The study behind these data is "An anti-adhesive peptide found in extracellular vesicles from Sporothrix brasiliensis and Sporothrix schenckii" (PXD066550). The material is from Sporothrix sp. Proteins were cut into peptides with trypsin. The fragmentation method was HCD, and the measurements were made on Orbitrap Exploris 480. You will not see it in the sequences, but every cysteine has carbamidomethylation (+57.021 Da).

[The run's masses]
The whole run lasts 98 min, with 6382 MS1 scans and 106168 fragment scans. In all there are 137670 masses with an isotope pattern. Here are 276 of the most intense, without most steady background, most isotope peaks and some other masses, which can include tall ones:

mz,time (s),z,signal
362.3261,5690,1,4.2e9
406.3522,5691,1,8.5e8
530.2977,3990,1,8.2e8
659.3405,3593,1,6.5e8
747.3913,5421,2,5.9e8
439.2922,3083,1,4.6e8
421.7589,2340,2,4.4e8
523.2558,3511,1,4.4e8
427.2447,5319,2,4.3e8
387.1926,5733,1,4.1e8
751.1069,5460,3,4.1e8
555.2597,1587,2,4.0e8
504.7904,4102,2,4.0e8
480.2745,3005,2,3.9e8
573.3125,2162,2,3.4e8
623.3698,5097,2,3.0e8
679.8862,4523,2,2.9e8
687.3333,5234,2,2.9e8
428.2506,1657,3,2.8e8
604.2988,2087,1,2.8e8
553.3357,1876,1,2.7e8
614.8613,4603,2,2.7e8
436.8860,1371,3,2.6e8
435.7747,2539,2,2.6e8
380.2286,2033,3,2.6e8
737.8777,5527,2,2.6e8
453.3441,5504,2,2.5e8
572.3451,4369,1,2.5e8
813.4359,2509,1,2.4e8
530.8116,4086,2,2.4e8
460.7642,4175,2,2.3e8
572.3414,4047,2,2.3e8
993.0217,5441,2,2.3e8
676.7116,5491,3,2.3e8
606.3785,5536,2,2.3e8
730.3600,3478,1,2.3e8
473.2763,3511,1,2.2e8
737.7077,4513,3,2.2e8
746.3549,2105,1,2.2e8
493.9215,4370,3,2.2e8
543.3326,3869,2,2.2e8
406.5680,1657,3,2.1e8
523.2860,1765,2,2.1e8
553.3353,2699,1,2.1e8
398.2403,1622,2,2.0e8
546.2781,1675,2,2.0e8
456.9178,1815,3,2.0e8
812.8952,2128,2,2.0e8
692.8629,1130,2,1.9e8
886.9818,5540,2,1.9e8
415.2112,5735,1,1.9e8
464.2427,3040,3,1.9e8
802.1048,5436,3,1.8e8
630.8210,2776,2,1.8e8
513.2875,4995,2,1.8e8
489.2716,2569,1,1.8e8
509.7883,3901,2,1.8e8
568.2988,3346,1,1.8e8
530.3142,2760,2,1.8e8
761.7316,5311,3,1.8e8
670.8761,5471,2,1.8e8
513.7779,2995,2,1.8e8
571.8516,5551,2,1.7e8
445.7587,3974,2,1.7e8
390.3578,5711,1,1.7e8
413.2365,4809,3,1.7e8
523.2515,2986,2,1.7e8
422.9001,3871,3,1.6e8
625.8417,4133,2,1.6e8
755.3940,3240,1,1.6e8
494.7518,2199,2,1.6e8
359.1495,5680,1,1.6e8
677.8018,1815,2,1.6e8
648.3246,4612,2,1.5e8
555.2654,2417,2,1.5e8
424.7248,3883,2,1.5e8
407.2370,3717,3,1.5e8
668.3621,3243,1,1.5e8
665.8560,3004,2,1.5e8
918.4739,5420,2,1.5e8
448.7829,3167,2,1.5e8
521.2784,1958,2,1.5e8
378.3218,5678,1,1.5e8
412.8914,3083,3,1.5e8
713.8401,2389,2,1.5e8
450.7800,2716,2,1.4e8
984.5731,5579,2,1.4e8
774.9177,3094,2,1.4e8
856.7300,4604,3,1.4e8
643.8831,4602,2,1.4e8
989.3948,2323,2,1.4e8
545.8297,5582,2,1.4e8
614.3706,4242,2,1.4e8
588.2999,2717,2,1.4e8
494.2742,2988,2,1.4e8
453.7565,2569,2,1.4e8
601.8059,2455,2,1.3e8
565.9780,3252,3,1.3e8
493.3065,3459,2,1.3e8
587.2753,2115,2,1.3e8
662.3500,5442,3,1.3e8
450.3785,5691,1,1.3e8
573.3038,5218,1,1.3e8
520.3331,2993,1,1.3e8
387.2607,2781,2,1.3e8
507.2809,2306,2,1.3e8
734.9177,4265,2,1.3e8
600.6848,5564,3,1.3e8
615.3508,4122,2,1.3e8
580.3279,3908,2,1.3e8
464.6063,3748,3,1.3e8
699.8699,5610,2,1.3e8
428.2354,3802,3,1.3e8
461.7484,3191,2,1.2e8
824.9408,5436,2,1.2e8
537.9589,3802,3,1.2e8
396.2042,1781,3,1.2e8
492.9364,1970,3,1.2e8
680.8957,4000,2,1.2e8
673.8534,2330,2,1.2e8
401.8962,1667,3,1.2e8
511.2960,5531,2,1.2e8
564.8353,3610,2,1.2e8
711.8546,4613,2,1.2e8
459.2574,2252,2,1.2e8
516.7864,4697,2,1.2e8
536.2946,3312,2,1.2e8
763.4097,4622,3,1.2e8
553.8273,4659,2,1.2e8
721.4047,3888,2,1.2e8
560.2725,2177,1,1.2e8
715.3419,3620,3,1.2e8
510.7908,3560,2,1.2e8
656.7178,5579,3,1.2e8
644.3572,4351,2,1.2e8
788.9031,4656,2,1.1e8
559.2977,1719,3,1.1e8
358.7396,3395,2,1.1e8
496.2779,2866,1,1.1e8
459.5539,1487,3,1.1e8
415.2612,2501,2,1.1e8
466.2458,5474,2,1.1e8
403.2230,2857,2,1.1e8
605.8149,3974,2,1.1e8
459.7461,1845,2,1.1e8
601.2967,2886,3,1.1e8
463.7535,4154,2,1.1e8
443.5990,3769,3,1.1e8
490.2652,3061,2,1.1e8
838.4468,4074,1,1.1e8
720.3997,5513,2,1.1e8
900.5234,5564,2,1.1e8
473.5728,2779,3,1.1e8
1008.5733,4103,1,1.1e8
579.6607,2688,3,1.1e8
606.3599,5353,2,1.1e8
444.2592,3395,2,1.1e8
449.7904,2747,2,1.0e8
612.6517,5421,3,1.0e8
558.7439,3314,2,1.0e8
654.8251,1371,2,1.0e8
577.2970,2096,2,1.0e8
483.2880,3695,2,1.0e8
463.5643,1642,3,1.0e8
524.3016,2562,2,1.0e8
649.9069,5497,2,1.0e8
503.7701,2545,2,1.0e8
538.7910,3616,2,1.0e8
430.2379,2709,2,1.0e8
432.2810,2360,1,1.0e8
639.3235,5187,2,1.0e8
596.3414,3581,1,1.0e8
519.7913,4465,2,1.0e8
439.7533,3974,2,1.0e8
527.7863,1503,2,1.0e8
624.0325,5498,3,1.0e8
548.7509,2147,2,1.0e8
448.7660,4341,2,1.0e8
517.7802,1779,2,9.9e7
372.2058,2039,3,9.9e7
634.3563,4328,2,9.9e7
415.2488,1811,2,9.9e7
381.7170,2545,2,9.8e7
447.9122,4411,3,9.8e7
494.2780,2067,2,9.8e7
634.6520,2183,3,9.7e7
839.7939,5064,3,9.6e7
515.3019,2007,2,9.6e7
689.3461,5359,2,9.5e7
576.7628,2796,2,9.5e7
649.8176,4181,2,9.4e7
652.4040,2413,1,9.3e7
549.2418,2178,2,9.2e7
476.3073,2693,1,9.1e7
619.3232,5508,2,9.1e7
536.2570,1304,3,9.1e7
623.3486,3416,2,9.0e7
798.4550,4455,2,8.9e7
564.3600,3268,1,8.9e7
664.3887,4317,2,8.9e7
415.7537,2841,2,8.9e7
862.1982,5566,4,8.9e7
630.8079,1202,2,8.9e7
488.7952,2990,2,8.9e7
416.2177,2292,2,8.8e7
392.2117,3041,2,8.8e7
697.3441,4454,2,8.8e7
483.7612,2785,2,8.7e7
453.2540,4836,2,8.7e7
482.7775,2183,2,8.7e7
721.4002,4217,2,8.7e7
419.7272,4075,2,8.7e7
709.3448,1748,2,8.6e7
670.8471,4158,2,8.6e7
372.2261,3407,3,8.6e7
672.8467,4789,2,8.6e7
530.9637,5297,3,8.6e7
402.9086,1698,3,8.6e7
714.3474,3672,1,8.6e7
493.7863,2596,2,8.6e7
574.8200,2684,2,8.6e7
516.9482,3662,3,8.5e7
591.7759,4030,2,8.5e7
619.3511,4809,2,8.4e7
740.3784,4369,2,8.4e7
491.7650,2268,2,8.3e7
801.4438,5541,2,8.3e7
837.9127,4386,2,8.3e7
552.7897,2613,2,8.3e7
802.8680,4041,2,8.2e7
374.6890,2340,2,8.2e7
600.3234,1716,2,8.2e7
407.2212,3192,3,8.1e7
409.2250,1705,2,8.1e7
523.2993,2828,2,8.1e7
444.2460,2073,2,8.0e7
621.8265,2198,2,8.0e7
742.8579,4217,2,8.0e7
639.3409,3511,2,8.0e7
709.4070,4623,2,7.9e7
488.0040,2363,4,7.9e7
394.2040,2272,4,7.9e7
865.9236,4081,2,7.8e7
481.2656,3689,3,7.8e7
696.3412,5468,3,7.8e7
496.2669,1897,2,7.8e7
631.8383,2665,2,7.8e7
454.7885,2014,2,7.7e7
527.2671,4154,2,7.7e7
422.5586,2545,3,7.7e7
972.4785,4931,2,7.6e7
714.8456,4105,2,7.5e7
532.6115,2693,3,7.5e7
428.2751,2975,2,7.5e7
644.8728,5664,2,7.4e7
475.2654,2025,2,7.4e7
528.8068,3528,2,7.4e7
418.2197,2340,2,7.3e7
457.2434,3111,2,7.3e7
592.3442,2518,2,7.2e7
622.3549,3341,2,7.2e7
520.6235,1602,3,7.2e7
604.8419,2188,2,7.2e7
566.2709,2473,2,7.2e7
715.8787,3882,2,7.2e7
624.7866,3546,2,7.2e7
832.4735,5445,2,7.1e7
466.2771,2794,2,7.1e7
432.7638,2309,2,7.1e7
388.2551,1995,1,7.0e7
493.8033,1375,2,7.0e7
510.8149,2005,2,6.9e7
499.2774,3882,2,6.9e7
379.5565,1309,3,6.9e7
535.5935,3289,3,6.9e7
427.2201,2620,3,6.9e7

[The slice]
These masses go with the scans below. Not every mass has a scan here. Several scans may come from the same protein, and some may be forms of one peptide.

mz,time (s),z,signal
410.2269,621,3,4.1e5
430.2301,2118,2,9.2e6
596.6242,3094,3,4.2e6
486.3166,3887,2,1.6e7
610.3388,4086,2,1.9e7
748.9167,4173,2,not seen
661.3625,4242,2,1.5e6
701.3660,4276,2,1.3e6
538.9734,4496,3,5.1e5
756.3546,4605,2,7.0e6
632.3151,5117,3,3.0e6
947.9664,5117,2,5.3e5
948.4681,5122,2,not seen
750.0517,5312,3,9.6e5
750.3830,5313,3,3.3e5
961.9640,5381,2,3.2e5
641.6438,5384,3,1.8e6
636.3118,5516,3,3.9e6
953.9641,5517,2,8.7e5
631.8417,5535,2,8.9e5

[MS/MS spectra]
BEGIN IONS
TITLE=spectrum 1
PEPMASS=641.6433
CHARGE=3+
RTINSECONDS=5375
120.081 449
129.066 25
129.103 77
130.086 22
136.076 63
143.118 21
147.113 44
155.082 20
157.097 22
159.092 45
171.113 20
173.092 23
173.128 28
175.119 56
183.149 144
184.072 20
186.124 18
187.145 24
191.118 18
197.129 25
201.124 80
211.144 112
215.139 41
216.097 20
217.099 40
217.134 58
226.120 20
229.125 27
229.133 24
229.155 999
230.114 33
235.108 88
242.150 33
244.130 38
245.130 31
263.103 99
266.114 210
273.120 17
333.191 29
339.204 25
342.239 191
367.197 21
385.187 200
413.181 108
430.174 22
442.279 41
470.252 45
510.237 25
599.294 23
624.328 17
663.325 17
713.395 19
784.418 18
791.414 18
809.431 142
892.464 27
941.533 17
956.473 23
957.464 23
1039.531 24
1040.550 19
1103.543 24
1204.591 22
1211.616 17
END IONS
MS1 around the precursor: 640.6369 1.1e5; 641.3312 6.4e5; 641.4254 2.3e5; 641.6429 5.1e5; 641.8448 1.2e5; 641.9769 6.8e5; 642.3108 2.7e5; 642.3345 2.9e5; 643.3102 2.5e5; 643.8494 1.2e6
Hits: {"FDLGSGAATFM[Oxidation]PLEHWK": "very high, 99%"}
Protein: a variant or close relative of Eukaryotic translation initiation factor 3 subunit C (NIP1, A0ABP0CQI9, Sporothrix eucalyptigena)
Peak annotations:
  120.08 F immonium
  129.10 y1-H2O
  130.09 y1-NH3
  147.11 y1
  159.09 W immonium
  216.10 SGA internal
  226.12 AAT-H2O internal
  235.11 a2
  244.13 AAT internal
  263.10 b2
  273.12 GSGA internal
  333.19 y2
  470.25 y3
  599.29 y4
  663.33 PLEHW internal
  791.41 y6-H2O
  809.43 y6
  892.46 y7-CH4SO
  956.47 y7
  1039.53 y8-CH4SO
  1103.54 y8
  1204.59 y9
  1211.62 y10-CH4SO

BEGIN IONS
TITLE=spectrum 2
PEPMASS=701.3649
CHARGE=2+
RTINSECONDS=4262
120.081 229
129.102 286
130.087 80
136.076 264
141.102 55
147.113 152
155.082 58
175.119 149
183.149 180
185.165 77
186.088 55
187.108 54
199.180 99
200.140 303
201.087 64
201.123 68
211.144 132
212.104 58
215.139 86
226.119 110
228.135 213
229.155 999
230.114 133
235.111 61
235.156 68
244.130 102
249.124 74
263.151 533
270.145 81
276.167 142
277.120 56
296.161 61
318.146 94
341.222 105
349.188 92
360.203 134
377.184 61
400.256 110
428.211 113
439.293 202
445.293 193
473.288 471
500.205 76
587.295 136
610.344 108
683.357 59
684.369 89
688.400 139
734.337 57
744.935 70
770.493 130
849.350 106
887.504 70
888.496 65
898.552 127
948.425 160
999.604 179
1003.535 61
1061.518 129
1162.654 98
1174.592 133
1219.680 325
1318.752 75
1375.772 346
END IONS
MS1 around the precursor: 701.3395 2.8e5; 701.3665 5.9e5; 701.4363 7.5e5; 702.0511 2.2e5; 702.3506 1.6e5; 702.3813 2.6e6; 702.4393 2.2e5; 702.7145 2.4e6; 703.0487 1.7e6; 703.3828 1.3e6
Hits: {"NILIVDEVDDTR": "very high, 99%"}
Protein: Hypoxanthine-guanine phosphoribosyltransferase (HPT1, A0ABP0ATQ4, Sporothrix eucalyptigena)
Peak annotations:
  175.12 y1
  200.14 a2
  228.14 b2
  276.17 y2
  341.22 b3
  734.34 y6
  849.35 y7
  948.43 y8
  1061.52 y9
  1174.59 y10

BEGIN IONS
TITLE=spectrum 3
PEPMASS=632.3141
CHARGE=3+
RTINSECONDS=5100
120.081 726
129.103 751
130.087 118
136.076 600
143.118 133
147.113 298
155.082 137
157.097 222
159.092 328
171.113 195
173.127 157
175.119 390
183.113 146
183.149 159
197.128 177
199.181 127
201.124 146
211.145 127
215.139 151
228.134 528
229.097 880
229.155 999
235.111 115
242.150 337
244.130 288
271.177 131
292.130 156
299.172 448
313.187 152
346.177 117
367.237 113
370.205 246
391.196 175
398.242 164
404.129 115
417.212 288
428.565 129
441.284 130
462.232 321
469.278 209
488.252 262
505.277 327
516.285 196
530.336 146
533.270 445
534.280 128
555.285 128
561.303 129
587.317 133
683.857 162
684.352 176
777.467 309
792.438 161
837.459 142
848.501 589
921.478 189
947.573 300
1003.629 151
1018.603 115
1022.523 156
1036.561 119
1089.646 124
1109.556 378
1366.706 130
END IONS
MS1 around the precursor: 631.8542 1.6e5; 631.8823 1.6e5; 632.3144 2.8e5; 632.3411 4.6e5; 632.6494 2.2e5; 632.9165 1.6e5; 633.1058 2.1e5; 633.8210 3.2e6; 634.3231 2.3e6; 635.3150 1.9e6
Hits: {"INDWGSISTEFDKLNR": "very high, 99%"}
Protein: Eukaryotic translation initiation factor 3 subunit C (NIP1, A0ABP0CQI9, Sporothrix eucalyptigena)
Peak annotations:
  120.08 F immonium
  159.09 W immonium
  175.12 y1
  228.13 b2
  391.20 FDK internal
  530.34 y4
  555.29 y9²⁺
  683.86 y12²⁺
  684.35 y12²⁺ M+1
  792.44 y6
  921.48 y7
  1022.52 y8
  1109.56 y9
  1366.71 y12

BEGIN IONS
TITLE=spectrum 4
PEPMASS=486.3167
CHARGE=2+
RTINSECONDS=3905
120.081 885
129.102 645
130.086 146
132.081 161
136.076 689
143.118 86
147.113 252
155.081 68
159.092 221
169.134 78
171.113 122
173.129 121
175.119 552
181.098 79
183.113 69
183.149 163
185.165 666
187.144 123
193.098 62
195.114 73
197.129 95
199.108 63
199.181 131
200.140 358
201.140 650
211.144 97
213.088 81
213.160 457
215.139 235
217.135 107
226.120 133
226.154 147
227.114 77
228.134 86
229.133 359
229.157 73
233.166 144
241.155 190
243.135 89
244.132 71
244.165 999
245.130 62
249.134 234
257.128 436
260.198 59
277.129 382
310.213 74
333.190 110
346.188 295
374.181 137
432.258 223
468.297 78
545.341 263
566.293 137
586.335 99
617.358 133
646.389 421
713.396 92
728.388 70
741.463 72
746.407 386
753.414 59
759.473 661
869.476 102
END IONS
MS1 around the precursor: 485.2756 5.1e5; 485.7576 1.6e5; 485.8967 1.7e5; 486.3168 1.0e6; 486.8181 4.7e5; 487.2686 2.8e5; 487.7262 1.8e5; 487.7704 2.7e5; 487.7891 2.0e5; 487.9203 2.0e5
Hits: {"VLLTLVSAR": "very high, 99%"}
Protein: Eukaryotic translation initiation factor 3 subunit C (NIP1, A0ABP0CQI9, Sporothrix eucalyptigena)
Peak annotations:
  175.12 y1
  185.17 a2
  213.16 b2
  333.19 y3
  432.26 y4
  545.34 y5
  646.39 y6
  741.46 y7-H2O
  759.47 y7

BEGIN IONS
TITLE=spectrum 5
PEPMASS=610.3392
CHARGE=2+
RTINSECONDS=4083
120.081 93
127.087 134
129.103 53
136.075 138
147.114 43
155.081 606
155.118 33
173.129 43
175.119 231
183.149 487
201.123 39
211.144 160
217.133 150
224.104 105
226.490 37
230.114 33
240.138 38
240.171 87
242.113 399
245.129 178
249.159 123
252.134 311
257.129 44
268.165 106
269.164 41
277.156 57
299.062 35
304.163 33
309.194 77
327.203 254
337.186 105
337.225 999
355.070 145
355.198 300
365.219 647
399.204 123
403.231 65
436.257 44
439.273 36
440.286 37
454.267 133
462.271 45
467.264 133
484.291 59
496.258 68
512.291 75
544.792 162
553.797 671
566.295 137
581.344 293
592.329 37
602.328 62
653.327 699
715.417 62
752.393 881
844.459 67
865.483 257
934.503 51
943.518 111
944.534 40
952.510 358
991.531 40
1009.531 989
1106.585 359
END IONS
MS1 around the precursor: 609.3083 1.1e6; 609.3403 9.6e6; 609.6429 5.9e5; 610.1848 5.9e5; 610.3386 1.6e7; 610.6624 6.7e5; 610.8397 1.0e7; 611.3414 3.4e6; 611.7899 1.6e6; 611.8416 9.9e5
Hits: {"IPGSIVSYVER": "very high, 99%"}
Protein: Eukaryotic translation initiation factor 3 subunit C (NIP1, A0ABP0CQI9, Sporothrix eucalyptigena)
Peak annotations:
  127.09 PG-CO internal
  136.08 Y immonium
  155.08 PG internal
  173.13 SI-CO internal
  175.12 y1
  183.15 a2
  201.12 SI internal
  211.14 b2
  224.10 PGS-H2O internal
  240.17 a3
  242.11 PGS internal
  268.17 b3
  304.16 y2
  327.20 a4
  337.19 b4-H2O
  355.20 b4
  403.23 y3
  454.27 PGSIV internal
  544.79 y10-H2O²⁺
  553.80 y10²⁺
  566.30 y4
  653.33 y5
  752.39 y6
  865.48 y7
  934.50 y8-H2O
  952.51 y8
  1009.53 y9
  1106.59 y10

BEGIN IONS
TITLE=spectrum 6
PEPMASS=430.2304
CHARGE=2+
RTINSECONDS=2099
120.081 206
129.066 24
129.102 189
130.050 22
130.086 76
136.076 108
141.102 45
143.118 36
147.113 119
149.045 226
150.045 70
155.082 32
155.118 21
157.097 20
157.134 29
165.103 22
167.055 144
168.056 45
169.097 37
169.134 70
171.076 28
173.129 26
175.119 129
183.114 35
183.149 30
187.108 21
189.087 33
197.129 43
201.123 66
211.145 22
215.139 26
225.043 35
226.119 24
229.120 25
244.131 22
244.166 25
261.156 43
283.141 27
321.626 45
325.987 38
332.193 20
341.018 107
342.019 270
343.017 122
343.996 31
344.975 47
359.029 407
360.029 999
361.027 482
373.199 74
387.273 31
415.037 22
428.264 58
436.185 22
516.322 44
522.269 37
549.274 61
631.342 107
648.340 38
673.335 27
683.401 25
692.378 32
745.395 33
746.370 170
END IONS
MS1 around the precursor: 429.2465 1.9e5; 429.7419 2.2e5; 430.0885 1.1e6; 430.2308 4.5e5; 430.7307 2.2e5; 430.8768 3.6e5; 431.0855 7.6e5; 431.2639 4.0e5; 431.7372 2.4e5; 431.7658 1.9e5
Hits: {"LDDELVR": "high, 90%"}
Protein: Eukaryotic translation initiation factor 3 subunit C (NIP1, A0ABP0CQI9, Sporothrix eucalyptigena)
Peak annotations:
  175.12 y1
  201.12 a2
  229.12 b2
  387.27 y3
  516.32 y4
  631.34 y5
  746.37 y6

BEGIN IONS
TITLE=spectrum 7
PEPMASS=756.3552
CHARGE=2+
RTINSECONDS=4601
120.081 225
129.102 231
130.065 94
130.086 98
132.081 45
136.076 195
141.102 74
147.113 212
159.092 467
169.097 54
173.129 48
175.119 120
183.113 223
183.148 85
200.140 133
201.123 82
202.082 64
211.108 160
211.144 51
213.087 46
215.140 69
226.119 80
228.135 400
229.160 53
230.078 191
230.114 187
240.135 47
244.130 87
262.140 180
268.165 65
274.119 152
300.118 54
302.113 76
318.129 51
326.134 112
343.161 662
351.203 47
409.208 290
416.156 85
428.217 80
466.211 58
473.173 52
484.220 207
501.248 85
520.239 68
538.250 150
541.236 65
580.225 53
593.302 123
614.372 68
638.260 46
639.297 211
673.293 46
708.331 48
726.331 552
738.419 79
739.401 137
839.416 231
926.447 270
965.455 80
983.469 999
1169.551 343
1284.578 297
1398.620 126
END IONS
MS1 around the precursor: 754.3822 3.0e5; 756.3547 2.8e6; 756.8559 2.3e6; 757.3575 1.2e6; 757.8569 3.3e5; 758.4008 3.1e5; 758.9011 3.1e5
Compared with scan 3, this peptide measures about 383.22 Da lighter. The peaks in common include that scan's b2. Moved by the same mass: that scan's y4 to 147.11 (y1 here), y6 to 409.21 (y3 here), y7 to 538.25 (y4 here), y8 to 639.30 (y5 here), y9 to 726.33 (y6 here).
Hits: {"INDWGSISTEFDK": "very high, 99%"}
Protein: Eukaryotic translation initiation factor 3 subunit C (NIP1, A0ABP0CQI9, Sporothrix eucalyptigena)
Peak annotations:
  120.08 F immonium
  129.10 y1-H2O
  130.09 y1-NH3
  147.11 y1
  159.09 W immonium
  173.13 SI-CO internal
  183.11 SI-H2O internal
  200.14 a2
  201.12 SI internal
  202.08 ND-CO internal
  211.11 b2-NH3
  228.14 b2
  230.08 ND internal
  244.13 y2-H2O
  262.14 y2
  274.12 DW-CO internal
  300.12 STE-H2O internal
  302.11 DW internal
  318.13 STE internal
  326.13 b3-NH3
  343.16 b3
  409.21 y3
  416.16 NDW internal
  520.24 y4-H2O
  538.25 y4
  639.30 y5
  673.29 b6
  726.33 y6
  839.42 y7
  926.45 y8
  965.46 y9-H2O
  983.47 y9
  1169.55 y10
  1284.58 y11
  1398.62 y12

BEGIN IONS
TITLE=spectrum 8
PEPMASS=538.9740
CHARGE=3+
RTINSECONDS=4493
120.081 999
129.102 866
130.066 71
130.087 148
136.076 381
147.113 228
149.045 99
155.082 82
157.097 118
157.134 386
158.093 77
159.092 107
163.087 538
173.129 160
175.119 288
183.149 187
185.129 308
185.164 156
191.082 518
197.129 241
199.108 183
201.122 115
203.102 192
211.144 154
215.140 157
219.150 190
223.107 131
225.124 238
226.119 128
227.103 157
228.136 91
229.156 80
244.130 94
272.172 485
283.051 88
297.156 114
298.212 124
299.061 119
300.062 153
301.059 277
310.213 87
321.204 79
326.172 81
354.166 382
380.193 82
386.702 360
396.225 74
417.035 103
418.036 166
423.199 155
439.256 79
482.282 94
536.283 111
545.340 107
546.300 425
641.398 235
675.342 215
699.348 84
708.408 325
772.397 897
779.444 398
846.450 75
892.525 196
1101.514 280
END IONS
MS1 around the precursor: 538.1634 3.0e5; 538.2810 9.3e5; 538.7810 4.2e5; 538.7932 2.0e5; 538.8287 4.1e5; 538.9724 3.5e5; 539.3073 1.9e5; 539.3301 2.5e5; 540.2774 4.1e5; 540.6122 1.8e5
Hits: {"[Carbamyl]-LEHIYFKPAQVVK": "low, 60%"}
Protein: Eukaryotic translation initiation factor 3 subunit C (NIP1, A0ABP0CQI9, Sporothrix eucalyptigena), if the peptide is right
Peak annotations:
  120.08 F immonium
  129.10 a1
  130.09 y1-NH3
  136.08 Y immonium
  147.11 y1
  157.10 b1
  173.13 y3²⁺
  229.16 y2-NH3
  297.16 PAQ internal
  321.20 y6²⁺
  380.19 EHI internal
  396.23 PAQV internal
  423.20 b3
  536.28 b4
  641.40 y6
  699.35 b5

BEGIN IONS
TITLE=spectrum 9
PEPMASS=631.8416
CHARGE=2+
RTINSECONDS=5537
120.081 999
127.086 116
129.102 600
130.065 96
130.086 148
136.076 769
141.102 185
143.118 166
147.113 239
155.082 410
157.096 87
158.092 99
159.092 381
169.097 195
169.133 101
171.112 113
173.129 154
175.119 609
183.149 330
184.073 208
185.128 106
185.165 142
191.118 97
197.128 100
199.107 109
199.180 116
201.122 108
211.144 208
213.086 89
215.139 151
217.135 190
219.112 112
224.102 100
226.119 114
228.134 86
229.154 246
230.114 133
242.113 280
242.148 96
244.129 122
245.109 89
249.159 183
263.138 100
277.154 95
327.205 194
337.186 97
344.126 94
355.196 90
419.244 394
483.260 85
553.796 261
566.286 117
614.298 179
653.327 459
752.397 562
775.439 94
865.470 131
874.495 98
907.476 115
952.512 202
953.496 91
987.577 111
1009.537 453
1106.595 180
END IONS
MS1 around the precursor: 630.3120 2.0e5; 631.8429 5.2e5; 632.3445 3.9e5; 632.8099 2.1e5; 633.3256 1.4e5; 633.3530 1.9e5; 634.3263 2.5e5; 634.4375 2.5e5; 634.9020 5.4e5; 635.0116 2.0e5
Against scan 5, this peptide measures about 43.00 Da heavier. Shared peaks include that scan's y4, y5, y6, y7, y8, y9, y10 and y10²⁺.
Hits: {"[Carbamyl]-IPGSIVSYVER": "high, 90%"}
Protein: Eukaryotic translation initiation factor 3 subunit C (NIP1, A0ABP0CQI9, Sporothrix eucalyptigena)
Peak annotations:
  129.10 a1
  136.08 Y immonium
  157.10 b1
  158.09 y1-NH3
  175.12 y1
  224.10 PGS-H2O internal
  242.11 PGS internal
  355.20 PGSI internal
  553.80 y10²⁺
  566.29 y4
  653.33 y5
  752.40 y6
  865.47 y7
  952.51 y8
  1009.54 y9
  1106.60 y10

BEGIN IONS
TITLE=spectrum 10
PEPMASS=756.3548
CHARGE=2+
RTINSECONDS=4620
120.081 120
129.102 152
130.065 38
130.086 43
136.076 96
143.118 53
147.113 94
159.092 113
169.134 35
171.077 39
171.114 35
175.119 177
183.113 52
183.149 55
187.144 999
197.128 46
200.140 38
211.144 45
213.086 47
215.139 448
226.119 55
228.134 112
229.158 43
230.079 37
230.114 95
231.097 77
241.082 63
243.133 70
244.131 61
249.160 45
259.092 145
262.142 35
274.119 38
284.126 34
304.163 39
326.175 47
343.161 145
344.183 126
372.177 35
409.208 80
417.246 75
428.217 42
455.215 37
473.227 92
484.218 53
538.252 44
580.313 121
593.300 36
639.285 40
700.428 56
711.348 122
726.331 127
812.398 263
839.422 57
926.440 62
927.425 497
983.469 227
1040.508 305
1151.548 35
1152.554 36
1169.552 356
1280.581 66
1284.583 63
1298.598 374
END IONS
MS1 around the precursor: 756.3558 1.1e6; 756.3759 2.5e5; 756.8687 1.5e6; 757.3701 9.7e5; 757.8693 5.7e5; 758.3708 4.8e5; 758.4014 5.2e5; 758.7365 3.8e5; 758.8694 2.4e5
Same precursor as scan 7 and at about the same time. Shared peaks include scan 7's y3, y4, y6, y7, y8, y9, y10 and y11.
Hits: {"INDWGSISTEFDK": "very high, 99%"}
Protein: Eukaryotic translation initiation factor 3 subunit C (NIP1, A0ABP0CQI9, Sporothrix eucalyptigena)
Peak annotations:
  120.08 F immonium
  129.10 y1-H2O
  130.09 y1-NH3
  147.11 y1
  159.09 W immonium
  200.14 a2
  228.13 b2
  244.13 y2-H2O
  262.14 y2
  343.16 b3
  409.21 y3
  455.22 y8-NH3²⁺
  538.25 y4
  726.33 y6
  839.42 y7
  926.44 y8
  983.47 y9
  1151.55 y10-H2O
  1152.55 y10-H2O M+1
  1169.55 y10
  1284.58 y11

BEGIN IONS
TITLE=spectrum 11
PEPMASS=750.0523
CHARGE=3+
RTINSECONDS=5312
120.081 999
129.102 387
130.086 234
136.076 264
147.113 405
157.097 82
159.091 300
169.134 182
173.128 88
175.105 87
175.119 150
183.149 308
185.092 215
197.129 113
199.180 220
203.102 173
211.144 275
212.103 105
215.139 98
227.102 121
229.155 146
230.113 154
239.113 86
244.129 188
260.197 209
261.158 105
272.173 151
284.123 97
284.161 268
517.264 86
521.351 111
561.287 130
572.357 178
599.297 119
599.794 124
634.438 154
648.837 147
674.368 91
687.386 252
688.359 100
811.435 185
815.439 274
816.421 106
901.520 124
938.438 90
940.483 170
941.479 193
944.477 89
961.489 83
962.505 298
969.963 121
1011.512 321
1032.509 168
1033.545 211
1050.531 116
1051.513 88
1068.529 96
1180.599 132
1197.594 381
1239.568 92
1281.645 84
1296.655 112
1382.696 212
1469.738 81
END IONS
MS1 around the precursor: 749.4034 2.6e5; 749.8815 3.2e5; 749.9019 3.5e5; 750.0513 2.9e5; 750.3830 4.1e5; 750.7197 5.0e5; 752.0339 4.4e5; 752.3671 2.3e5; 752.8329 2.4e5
Hits: {"LPVGPEWSTTFAFQDATKPR": "very high, 99%"}
Protein: Uncharacterized protein (SEUCBS140593_001747, A0ABP0B0W6, Sporothrix eucalyptigena)
Peak annotations:
  120.08 F immonium
  129.10 VG-CO internal
  157.10 VG internal
  159.09 W immonium
  169.13 PV-CO internal
  175.12 y1
  183.15 a2
  185.09 TT-H2O internal
  197.13 PV internal
  203.10 TT internal
  211.14 b2
  227.10 PE internal
  272.17 y2
  284.12 GPE internal
  572.36 y5
  687.39 y6
  815.44 y7
  941.48 y16²⁺
  944.48 y8-H2O
  962.51 y8
  969.96 y17²⁺
  1033.55 y9
  1050.53 b10-H2O
  1068.53 b10
  1180.60 y10
  1197.59 b11-H2O
  1281.65 y11
  1382.70 y12
  1469.74 y13

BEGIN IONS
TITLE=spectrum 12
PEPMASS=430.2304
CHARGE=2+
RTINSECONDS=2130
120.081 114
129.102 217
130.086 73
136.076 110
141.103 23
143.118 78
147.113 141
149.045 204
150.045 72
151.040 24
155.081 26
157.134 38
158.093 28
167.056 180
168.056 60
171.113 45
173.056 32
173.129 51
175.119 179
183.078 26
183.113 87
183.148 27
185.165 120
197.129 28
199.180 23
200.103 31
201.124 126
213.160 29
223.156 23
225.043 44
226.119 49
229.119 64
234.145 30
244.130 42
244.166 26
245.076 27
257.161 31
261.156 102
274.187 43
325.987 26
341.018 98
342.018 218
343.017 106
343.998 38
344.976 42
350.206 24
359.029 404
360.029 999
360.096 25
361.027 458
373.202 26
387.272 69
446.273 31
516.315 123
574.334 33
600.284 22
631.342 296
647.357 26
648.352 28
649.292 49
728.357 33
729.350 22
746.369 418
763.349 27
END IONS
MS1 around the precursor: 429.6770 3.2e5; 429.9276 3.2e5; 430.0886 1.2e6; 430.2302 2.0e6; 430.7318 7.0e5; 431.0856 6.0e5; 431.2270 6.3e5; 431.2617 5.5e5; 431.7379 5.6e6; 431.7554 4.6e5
Same precursor as scan 6. Shared peaks include that scan's b2, y1, y3, y4, y5 and y6.
Hits: {"LDDELVR": "very high, 99%"}
Protein: Eukaryotic translation initiation factor 3 subunit C (NIP1, A0ABP0CQI9, Sporothrix eucalyptigena)
Peak annotations:
  158.09 y1-NH3
  175.12 y1
  201.12 a2
  229.12 b2
  257.16 y2-NH3
  274.19 y2
  387.27 y3
  516.32 y4
  631.34 y5
  728.36 y6-H2O
  746.37 y6

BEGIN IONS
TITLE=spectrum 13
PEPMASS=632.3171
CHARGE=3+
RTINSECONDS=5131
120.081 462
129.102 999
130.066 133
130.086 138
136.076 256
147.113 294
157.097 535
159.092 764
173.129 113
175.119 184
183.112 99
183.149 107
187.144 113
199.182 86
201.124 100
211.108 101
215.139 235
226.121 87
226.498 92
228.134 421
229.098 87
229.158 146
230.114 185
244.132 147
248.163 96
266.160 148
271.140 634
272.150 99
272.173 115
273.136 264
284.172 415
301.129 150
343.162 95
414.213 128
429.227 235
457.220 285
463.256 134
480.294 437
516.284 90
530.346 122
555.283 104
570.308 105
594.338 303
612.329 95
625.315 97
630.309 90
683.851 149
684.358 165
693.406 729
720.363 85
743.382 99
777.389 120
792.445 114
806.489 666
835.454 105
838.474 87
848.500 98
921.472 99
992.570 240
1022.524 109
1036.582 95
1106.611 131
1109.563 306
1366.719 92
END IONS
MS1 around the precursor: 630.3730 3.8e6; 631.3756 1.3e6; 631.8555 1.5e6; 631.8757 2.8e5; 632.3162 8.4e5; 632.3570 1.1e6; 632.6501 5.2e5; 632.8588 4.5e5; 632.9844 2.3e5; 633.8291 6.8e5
The same precursor as scan 3. Recurring here: scan 3's y4, y6, y7, y8, y9, y9²⁺, y12 and y12²⁺.
Hits: {"INDWGSISTEFDKLNR": "very high, 99%"}
Protein: Eukaryotic translation initiation factor 3 subunit C (NIP1, A0ABP0CQI9, Sporothrix eucalyptigena)
Peak annotations:
  120.08 F immonium
  159.09 W immonium
  175.12 y1
  211.11 b2-NH3
  228.13 b2
  343.16 b3
  530.35 y4
  555.28 y9²⁺
  683.85 y12²⁺
  684.36 y12²⁺ M+1
  792.45 y6
  921.47 y7
  1022.52 y8
  1109.56 y9
  1366.72 y12

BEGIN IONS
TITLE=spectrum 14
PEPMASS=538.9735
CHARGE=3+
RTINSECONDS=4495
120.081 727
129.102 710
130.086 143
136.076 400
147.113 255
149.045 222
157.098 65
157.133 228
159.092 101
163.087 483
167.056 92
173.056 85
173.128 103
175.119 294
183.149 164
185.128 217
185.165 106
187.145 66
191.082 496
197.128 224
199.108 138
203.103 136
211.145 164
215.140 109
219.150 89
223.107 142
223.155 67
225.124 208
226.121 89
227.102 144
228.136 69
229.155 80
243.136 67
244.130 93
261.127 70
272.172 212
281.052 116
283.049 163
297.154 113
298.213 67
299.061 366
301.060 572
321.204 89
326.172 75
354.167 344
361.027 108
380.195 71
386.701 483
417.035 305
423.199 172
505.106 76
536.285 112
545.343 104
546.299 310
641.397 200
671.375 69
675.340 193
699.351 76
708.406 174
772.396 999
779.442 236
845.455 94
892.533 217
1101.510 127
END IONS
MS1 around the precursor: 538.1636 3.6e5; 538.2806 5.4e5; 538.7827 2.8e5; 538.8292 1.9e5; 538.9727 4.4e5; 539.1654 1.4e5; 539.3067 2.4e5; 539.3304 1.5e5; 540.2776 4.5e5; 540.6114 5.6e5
Hits: {"[Carbamyl]-LEHIYFKPAQVVK": "low, 60%"}
Protein: Eukaryotic translation initiation factor 3 subunit C (NIP1, A0ABP0CQI9, Sporothrix eucalyptigena), if the peptide is right
Peak annotations:
  120.08 F immonium
  129.10 a1
  130.09 y1-NH3
  136.08 Y immonium
  147.11 y1
  157.10 b1
  173.13 y3²⁺
  229.16 y2-NH3
  297.15 PAQ internal
  321.20 y6²⁺
  380.20 EHI internal
  423.20 b3
  536.29 b4
  641.40 y6
  699.35 b5

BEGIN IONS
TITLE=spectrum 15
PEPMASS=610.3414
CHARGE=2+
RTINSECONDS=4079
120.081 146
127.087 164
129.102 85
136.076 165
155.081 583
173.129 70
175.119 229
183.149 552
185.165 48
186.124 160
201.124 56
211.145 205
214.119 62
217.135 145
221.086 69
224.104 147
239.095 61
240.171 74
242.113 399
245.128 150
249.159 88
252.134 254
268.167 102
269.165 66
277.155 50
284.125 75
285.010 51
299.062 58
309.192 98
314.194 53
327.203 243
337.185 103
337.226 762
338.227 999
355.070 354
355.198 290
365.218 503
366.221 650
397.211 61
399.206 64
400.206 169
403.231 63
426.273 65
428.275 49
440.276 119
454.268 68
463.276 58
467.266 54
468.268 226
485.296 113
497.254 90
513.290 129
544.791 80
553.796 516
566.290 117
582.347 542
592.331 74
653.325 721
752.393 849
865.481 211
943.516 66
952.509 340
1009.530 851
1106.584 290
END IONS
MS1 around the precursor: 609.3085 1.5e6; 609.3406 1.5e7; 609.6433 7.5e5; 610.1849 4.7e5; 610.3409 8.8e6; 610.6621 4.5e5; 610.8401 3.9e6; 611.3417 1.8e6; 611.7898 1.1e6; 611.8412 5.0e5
Same precursor as scan 5 and at about the same time. Shared peaks include that scan's y4, y5, y6, y7, y8, y9, y10 and y10²⁺.
Hits: {"IPGSIVSYVER": "very high, 99%"}
Protein: Eukaryotic translation initiation factor 3 subunit C (NIP1, A0ABP0CQI9, Sporothrix eucalyptigena)
Peak annotations:
  127.09 PG-CO internal
  136.08 Y immonium
  155.08 PG internal
  173.13 SI-CO internal
  175.12 y1
  183.15 a2
  201.12 SI internal
  211.15 b2
  224.10 PGS-H2O internal
  240.17 a3
  242.11 PGS internal
  268.17 b3
  327.20 a4
  337.19 b4-H2O
  355.20 b4
  403.23 y3
  454.27 PGSIV internal
  544.79 y10-H2O²⁺
  553.80 y10²⁺
  566.29 y4
  653.33 y5
  752.39 y6
  865.48 y7
  952.51 y8
  1009.53 y9
  1106.58 y10

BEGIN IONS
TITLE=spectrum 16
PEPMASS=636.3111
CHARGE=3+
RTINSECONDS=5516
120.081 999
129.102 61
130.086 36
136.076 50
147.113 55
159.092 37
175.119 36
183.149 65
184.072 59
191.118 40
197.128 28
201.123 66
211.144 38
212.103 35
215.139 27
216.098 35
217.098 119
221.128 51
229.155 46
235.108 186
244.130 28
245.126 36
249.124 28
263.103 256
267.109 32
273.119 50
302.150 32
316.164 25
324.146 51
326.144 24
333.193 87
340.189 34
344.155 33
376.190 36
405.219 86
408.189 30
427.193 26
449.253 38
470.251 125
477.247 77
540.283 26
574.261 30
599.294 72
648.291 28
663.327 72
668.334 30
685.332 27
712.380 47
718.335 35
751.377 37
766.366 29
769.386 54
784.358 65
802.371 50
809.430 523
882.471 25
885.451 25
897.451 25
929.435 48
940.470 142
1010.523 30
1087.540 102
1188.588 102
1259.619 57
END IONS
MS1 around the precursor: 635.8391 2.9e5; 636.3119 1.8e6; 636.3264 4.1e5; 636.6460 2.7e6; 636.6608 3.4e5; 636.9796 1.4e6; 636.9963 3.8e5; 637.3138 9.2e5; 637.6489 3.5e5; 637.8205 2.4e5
Against scan 1, the neutral mass is about 16.00 Da lighter. Recurring here: that scan's b2, y1, y2, y3, y4 and y6. Shifted by that mass: that scan's y7 to 940.47, y8 to 1087.54, y9 to 1188.59.
Hits: {"FDLGSGAATFMPLEHWK": "very high, 99%"}
Protein: a variant or close relative of Eukaryotic translation initiation factor 3 subunit C (NIP1, A0ABP0CQI9, Sporothrix eucalyptigena)
Peak annotations:
  120.08 F immonium
  129.10 y1-H2O
  130.09 y1-NH3
  147.11 y1
  159.09 W immonium
  183.15 PL-CO internal
  211.14 PL internal
  216.10 SGA internal
  221.13 TF-CO internal
  235.11 a2
  244.13 AAT internal
  249.12 TF internal
  263.10 b2
  267.11 EH internal
  273.12 GSGA internal
  316.16 y2-NH3
  324.15 HW internal
  333.19 y2
  340.19 PLE internal
  376.19 b3
  405.22 y6²⁺
  470.25 y3
  477.25 PLEH internal
  599.29 y4
  663.33 PLEHW internal
  712.38 y5
  766.37 y14²⁺
  802.37 b9-H2O
  809.43 y6
  940.47 y7
  1087.54 y8
  1188.59 y9
  1259.62 y10

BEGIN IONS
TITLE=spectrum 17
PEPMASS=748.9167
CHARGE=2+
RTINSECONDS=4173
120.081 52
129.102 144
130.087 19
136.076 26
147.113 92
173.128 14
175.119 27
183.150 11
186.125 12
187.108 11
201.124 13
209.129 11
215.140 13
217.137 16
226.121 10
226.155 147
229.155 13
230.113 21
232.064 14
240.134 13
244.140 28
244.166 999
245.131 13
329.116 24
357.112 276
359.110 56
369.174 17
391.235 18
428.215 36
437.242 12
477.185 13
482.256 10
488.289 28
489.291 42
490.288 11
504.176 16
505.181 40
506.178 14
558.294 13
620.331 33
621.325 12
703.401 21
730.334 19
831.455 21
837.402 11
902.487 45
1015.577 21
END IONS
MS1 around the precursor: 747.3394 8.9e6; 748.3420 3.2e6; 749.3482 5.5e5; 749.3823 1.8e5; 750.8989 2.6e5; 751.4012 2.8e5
Hits: {"[Gln->pyro-Glu]-QKELLAQGVMIQR": "high, 90%"}
Protein: Eukaryotic translation initiation factor 3 subunit C (NIP1, A0ABP0CQI9, Sporothrix eucalyptigena)
Peak annotations:
  175.12 y1
  240.13 b2
  369.17 b3
  482.26 b4
  703.40 y6
  831.46 y7
  902.49 y8
  1015.58 y9

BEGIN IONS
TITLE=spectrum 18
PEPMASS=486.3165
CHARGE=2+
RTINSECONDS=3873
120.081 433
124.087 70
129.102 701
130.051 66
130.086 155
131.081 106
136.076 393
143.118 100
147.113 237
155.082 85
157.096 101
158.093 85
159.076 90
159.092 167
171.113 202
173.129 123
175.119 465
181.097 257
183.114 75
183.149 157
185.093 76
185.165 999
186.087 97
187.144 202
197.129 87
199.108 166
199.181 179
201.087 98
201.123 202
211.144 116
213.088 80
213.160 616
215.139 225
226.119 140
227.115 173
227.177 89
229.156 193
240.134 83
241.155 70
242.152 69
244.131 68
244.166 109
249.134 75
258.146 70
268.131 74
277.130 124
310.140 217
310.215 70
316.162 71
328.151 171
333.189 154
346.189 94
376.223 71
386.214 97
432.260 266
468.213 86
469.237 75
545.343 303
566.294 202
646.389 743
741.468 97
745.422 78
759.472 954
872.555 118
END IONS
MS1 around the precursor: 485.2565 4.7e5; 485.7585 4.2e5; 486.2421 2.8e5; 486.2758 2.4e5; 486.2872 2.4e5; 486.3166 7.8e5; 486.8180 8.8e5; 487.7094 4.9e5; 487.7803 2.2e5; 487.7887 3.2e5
The same precursor as scan 4. Recurring here: that scan's b2, y1, y3, y4, y5, y6 and y7.
Hits: {"VLLTLVSAR": "very high, 99%"}
Protein: Eukaryotic translation initiation factor 3 subunit C (NIP1, A0ABP0CQI9, Sporothrix eucalyptigena)
Peak annotations:
  158.09 y1-NH3
  175.12 y1
  185.17 a2
  213.16 b2
  240.13 VSA-H2O internal
  258.15 VSA internal
  316.16 y3-NH3
  333.19 y3
  432.26 y4
  545.34 y5
  646.39 y6
  741.47 y7-H2O
  759.47 y7
  872.56 y8

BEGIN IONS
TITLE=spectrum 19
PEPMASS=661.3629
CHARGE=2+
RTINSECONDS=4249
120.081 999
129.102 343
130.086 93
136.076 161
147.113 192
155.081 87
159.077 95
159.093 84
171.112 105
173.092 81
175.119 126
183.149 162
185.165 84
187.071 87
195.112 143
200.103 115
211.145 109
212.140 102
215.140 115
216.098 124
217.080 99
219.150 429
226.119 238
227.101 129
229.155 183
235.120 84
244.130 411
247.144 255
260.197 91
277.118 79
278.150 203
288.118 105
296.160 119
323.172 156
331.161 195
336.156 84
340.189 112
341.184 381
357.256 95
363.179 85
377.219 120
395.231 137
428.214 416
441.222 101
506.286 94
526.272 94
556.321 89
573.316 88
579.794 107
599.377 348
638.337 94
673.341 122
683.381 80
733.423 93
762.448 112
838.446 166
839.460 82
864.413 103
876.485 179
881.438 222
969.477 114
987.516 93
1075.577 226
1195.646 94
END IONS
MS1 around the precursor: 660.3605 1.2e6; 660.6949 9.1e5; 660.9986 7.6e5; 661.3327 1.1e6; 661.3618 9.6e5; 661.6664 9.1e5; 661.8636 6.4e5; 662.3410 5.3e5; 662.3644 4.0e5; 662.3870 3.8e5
Hits: {"VFAQNYPELLK": "very high, 99%"}
Protein: Phosphatidylinositol transfer protein SFH5 (SFH5, A0ABP0CC53, Sporothrix eucalyptigena)
Peak annotations:
  120.08 F immonium
  129.10 y1-H2O
  130.09 y1-NH3
  136.08 Y immonium
  147.11 y1
  219.15 a2
  247.14 b2
  260.20 y2
  340.19 PEL internal
  599.38 y5
  762.45 y6
  876.49 y7
  987.52 y8-NH3
  1075.58 y9

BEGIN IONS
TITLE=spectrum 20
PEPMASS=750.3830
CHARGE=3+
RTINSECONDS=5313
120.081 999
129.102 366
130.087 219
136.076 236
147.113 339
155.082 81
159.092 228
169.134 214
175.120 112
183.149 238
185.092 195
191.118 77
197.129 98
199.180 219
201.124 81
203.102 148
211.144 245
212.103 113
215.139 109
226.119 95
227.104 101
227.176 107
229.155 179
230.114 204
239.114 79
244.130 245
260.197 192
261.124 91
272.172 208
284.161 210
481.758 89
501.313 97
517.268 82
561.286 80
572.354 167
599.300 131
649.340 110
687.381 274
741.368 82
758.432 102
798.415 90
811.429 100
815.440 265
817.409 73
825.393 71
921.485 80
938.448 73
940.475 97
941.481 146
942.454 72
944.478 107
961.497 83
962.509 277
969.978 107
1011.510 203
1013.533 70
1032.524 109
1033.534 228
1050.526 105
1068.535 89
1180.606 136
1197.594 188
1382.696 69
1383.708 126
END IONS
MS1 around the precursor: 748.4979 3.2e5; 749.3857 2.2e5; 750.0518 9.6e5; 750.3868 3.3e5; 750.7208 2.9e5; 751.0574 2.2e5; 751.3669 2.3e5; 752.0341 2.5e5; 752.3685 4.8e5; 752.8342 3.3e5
Hits: {"LPVGPEWSTTFAFQDATKPR with an M+1 precursor": "high, 90%"}
Protein: Uncharacterized protein (SEUCBS140593_001747, A0ABP0B0W6, Sporothrix eucalyptigena)
Peak annotations:
  120.08 F immonium
  155.08 GP internal
  159.09 W immonium
  169.13 PV-CO internal
  175.12 y1
  183.15 a2
  185.09 TT-H2O internal
  197.13 PV internal
  203.10 TT internal
  211.14 b2
  227.10 PE internal
  272.17 y2
  481.76 y8²⁺
  501.31 y4
  517.27 y9²⁺
  572.35 y5
  687.38 y6
  798.42 y7-NH3
  815.44 y7
  944.48 y8-H2O
  962.51 y8
  969.98 y17²⁺
  1033.53 y9
  1050.53 b10-H2O
  1068.54 b10
  1180.61 y10
  1197.59 b11-H2O
  1382.70 y12
  1383.71 y12 M+1

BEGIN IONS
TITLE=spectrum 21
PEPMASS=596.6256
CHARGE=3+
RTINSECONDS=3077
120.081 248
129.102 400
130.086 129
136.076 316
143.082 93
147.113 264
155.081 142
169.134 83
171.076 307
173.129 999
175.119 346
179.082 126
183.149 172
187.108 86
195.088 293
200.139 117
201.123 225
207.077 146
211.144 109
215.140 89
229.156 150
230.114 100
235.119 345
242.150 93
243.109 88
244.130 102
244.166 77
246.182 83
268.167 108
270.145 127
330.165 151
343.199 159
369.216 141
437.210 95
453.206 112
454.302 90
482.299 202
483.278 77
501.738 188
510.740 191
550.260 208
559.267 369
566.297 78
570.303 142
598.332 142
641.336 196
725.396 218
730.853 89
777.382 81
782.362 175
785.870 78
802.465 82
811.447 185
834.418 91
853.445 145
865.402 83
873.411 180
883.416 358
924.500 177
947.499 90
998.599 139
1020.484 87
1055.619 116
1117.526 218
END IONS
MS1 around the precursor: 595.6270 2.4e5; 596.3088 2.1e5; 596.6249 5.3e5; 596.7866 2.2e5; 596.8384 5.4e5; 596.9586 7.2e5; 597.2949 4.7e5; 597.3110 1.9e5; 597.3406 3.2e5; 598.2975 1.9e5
Hits: {"SLQNIDPHTSEYIDR": "very high, 99%"}
Protein: Eukaryotic translation initiation factor 3 subunit C (NIP1, A0ABP0CQI9, Sporothrix eucalyptigena)
Peak annotations:
  136.08 Y immonium
  173.13 a2
  175.12 y1
  201.12 b2
  501.74 y8-H2O²⁺
  510.74 y8²⁺
  550.26 y9-H2O²⁺
  559.27 y9²⁺
  566.30 y4
  782.36 y6
  865.40 y7-H2O
  883.42 y7
  1020.48 y8
  1117.53 y9

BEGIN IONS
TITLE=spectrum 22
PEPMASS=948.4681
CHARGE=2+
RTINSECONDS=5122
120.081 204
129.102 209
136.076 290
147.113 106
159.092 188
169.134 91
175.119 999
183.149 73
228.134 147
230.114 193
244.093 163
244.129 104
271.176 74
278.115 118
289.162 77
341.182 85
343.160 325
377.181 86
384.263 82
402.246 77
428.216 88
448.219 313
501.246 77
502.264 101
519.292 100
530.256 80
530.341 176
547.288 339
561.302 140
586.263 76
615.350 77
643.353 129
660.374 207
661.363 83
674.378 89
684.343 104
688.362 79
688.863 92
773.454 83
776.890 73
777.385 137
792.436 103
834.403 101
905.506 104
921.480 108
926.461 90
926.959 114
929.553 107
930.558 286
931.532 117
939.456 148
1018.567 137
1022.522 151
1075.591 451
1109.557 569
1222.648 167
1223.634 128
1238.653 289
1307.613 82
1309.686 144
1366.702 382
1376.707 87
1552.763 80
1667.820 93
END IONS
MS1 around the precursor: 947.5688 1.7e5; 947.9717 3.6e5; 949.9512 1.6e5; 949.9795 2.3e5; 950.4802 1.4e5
Hits: {"INDWGSISTEFDKLNR with an M+1 precursor": "very high, 99%"}
Protein: Eukaryotic translation initiation factor 3 subunit C (NIP1, A0ABP0CQI9, Sporothrix eucalyptigena)
Peak annotations:
  120.08 F immonium
  159.09 W immonium
  175.12 y1
  228.13 b2
  244.13 DK internal
  289.16 y2
  343.16 b3
  402.25 y3
  530.34 y4
  586.26 b5
  776.89 y13²⁺
  777.39 y13²⁺ M+1
  792.44 y6
  834.40 y14²⁺
  921.48 y7
  939.46 parent-NH3²⁺
  1022.52 y8
  1109.56 y9
  1222.65 y10
  1309.69 y11
  1366.70 y12
  1552.76 y13
  1667.82 y14

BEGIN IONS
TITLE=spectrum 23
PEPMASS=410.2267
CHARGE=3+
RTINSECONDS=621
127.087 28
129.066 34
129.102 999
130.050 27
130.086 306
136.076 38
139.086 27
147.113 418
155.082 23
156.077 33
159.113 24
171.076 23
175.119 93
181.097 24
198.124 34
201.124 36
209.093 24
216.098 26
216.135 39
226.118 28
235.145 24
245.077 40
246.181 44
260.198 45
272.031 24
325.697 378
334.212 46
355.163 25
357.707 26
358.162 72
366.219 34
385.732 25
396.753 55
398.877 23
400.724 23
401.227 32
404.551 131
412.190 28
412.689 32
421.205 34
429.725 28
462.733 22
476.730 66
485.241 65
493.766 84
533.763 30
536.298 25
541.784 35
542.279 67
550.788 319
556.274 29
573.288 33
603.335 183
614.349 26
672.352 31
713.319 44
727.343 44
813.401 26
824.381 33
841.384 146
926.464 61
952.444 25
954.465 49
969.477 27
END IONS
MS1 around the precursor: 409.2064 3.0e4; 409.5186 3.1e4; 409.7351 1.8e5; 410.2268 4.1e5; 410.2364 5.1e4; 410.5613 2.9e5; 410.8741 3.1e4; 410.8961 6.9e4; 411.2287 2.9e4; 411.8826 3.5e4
Hits: {"KNTDRPEQIK": "very high, 99%"}
Protein: Eukaryotic translation initiation factor 3 subunit C (NIP1, A0ABP0CQI9, Sporothrix eucalyptigena)
Peak annotations:
  129.10 y1-H2O
  130.09 y1-NH3
  147.11 y1
  226.12 b2-NH3
  260.20 y2
  355.16 PEQ internal
  385.73 y6²⁺
  404.55 parent-NH3³⁺
  421.21 b7²⁺
  476.73 b8-NH3²⁺
  485.24 b8²⁺
  493.77 y8²⁺
  541.78 b9²⁺
  542.28 y9-NH3²⁺
  550.79 y9²⁺
  614.35 y5
  824.38 b7-NH3
  952.44 b8-NH3
  969.48 b8

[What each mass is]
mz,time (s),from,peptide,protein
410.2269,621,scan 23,KNTDRPEQIK,NIP1
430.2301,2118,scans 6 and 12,LDDELVR,NIP1
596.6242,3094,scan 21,SLQNIDPHTSEYIDR,NIP1
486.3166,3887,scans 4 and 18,VLLTLVSAR,NIP1
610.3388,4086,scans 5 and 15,IPGSIVSYVER,NIP1
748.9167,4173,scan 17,[Gln->pyro-Glu]-QKELLAQGVMIQR,NIP1
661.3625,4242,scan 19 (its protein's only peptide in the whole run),VFAQNYPELLK,SFH5 (rests on one peptide)
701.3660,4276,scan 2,NILIVDEVDDTR,HPT1
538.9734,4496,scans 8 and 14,[Carbamyl]-LEHIYFKPAQVVK (uncertain),"NIP1, if the peptide is right"
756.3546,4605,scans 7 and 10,INDWGSISTEFDK,NIP1
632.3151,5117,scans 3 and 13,INDWGSISTEFDKLNR,NIP1
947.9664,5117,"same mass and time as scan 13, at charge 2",INDWGSISTEFDKLNR,NIP1
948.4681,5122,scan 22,INDWGSISTEFDKLNR with an M+1 precursor,NIP1
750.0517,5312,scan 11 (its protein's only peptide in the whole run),LPVGPEWSTTFAFQDATKPR,Uncharacterized protein (A0ABP0B0W6) (rests on one peptide)
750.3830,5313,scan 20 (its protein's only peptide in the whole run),LPVGPEWSTTFAFQDATKPR with an M+1 precursor,Uncharacterized protein (A0ABP0B0W6) (rests on one peptide)
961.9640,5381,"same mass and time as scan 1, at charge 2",FDLGSGAATFM[Oxidation]PLEHWK,a variant or close relative of NIP1
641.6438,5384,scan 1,FDLGSGAATFM[Oxidation]PLEHWK,a variant or close relative of NIP1
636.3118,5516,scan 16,FDLGSGAATFMPLEHWK,a variant or close relative of NIP1
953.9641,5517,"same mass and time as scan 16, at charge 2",FDLGSGAATFMPLEHWK,a variant or close relative of NIP1
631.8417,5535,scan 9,[Carbamyl]-IPGSIVSYVER,NIP1

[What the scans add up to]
- Scans 1, 3, 4, 5, 6, 7, 9, 10, 12, 13, 15, 16, 17, 18, 21, 22 and 23: 9 peptides of Eukaryotic translation initiation factor 3 subunit C (NIP1, A0ABP0CQI9, Sporothrix eucalyptigena) or of its close relatives. Scans 8 and 14 may belong here too.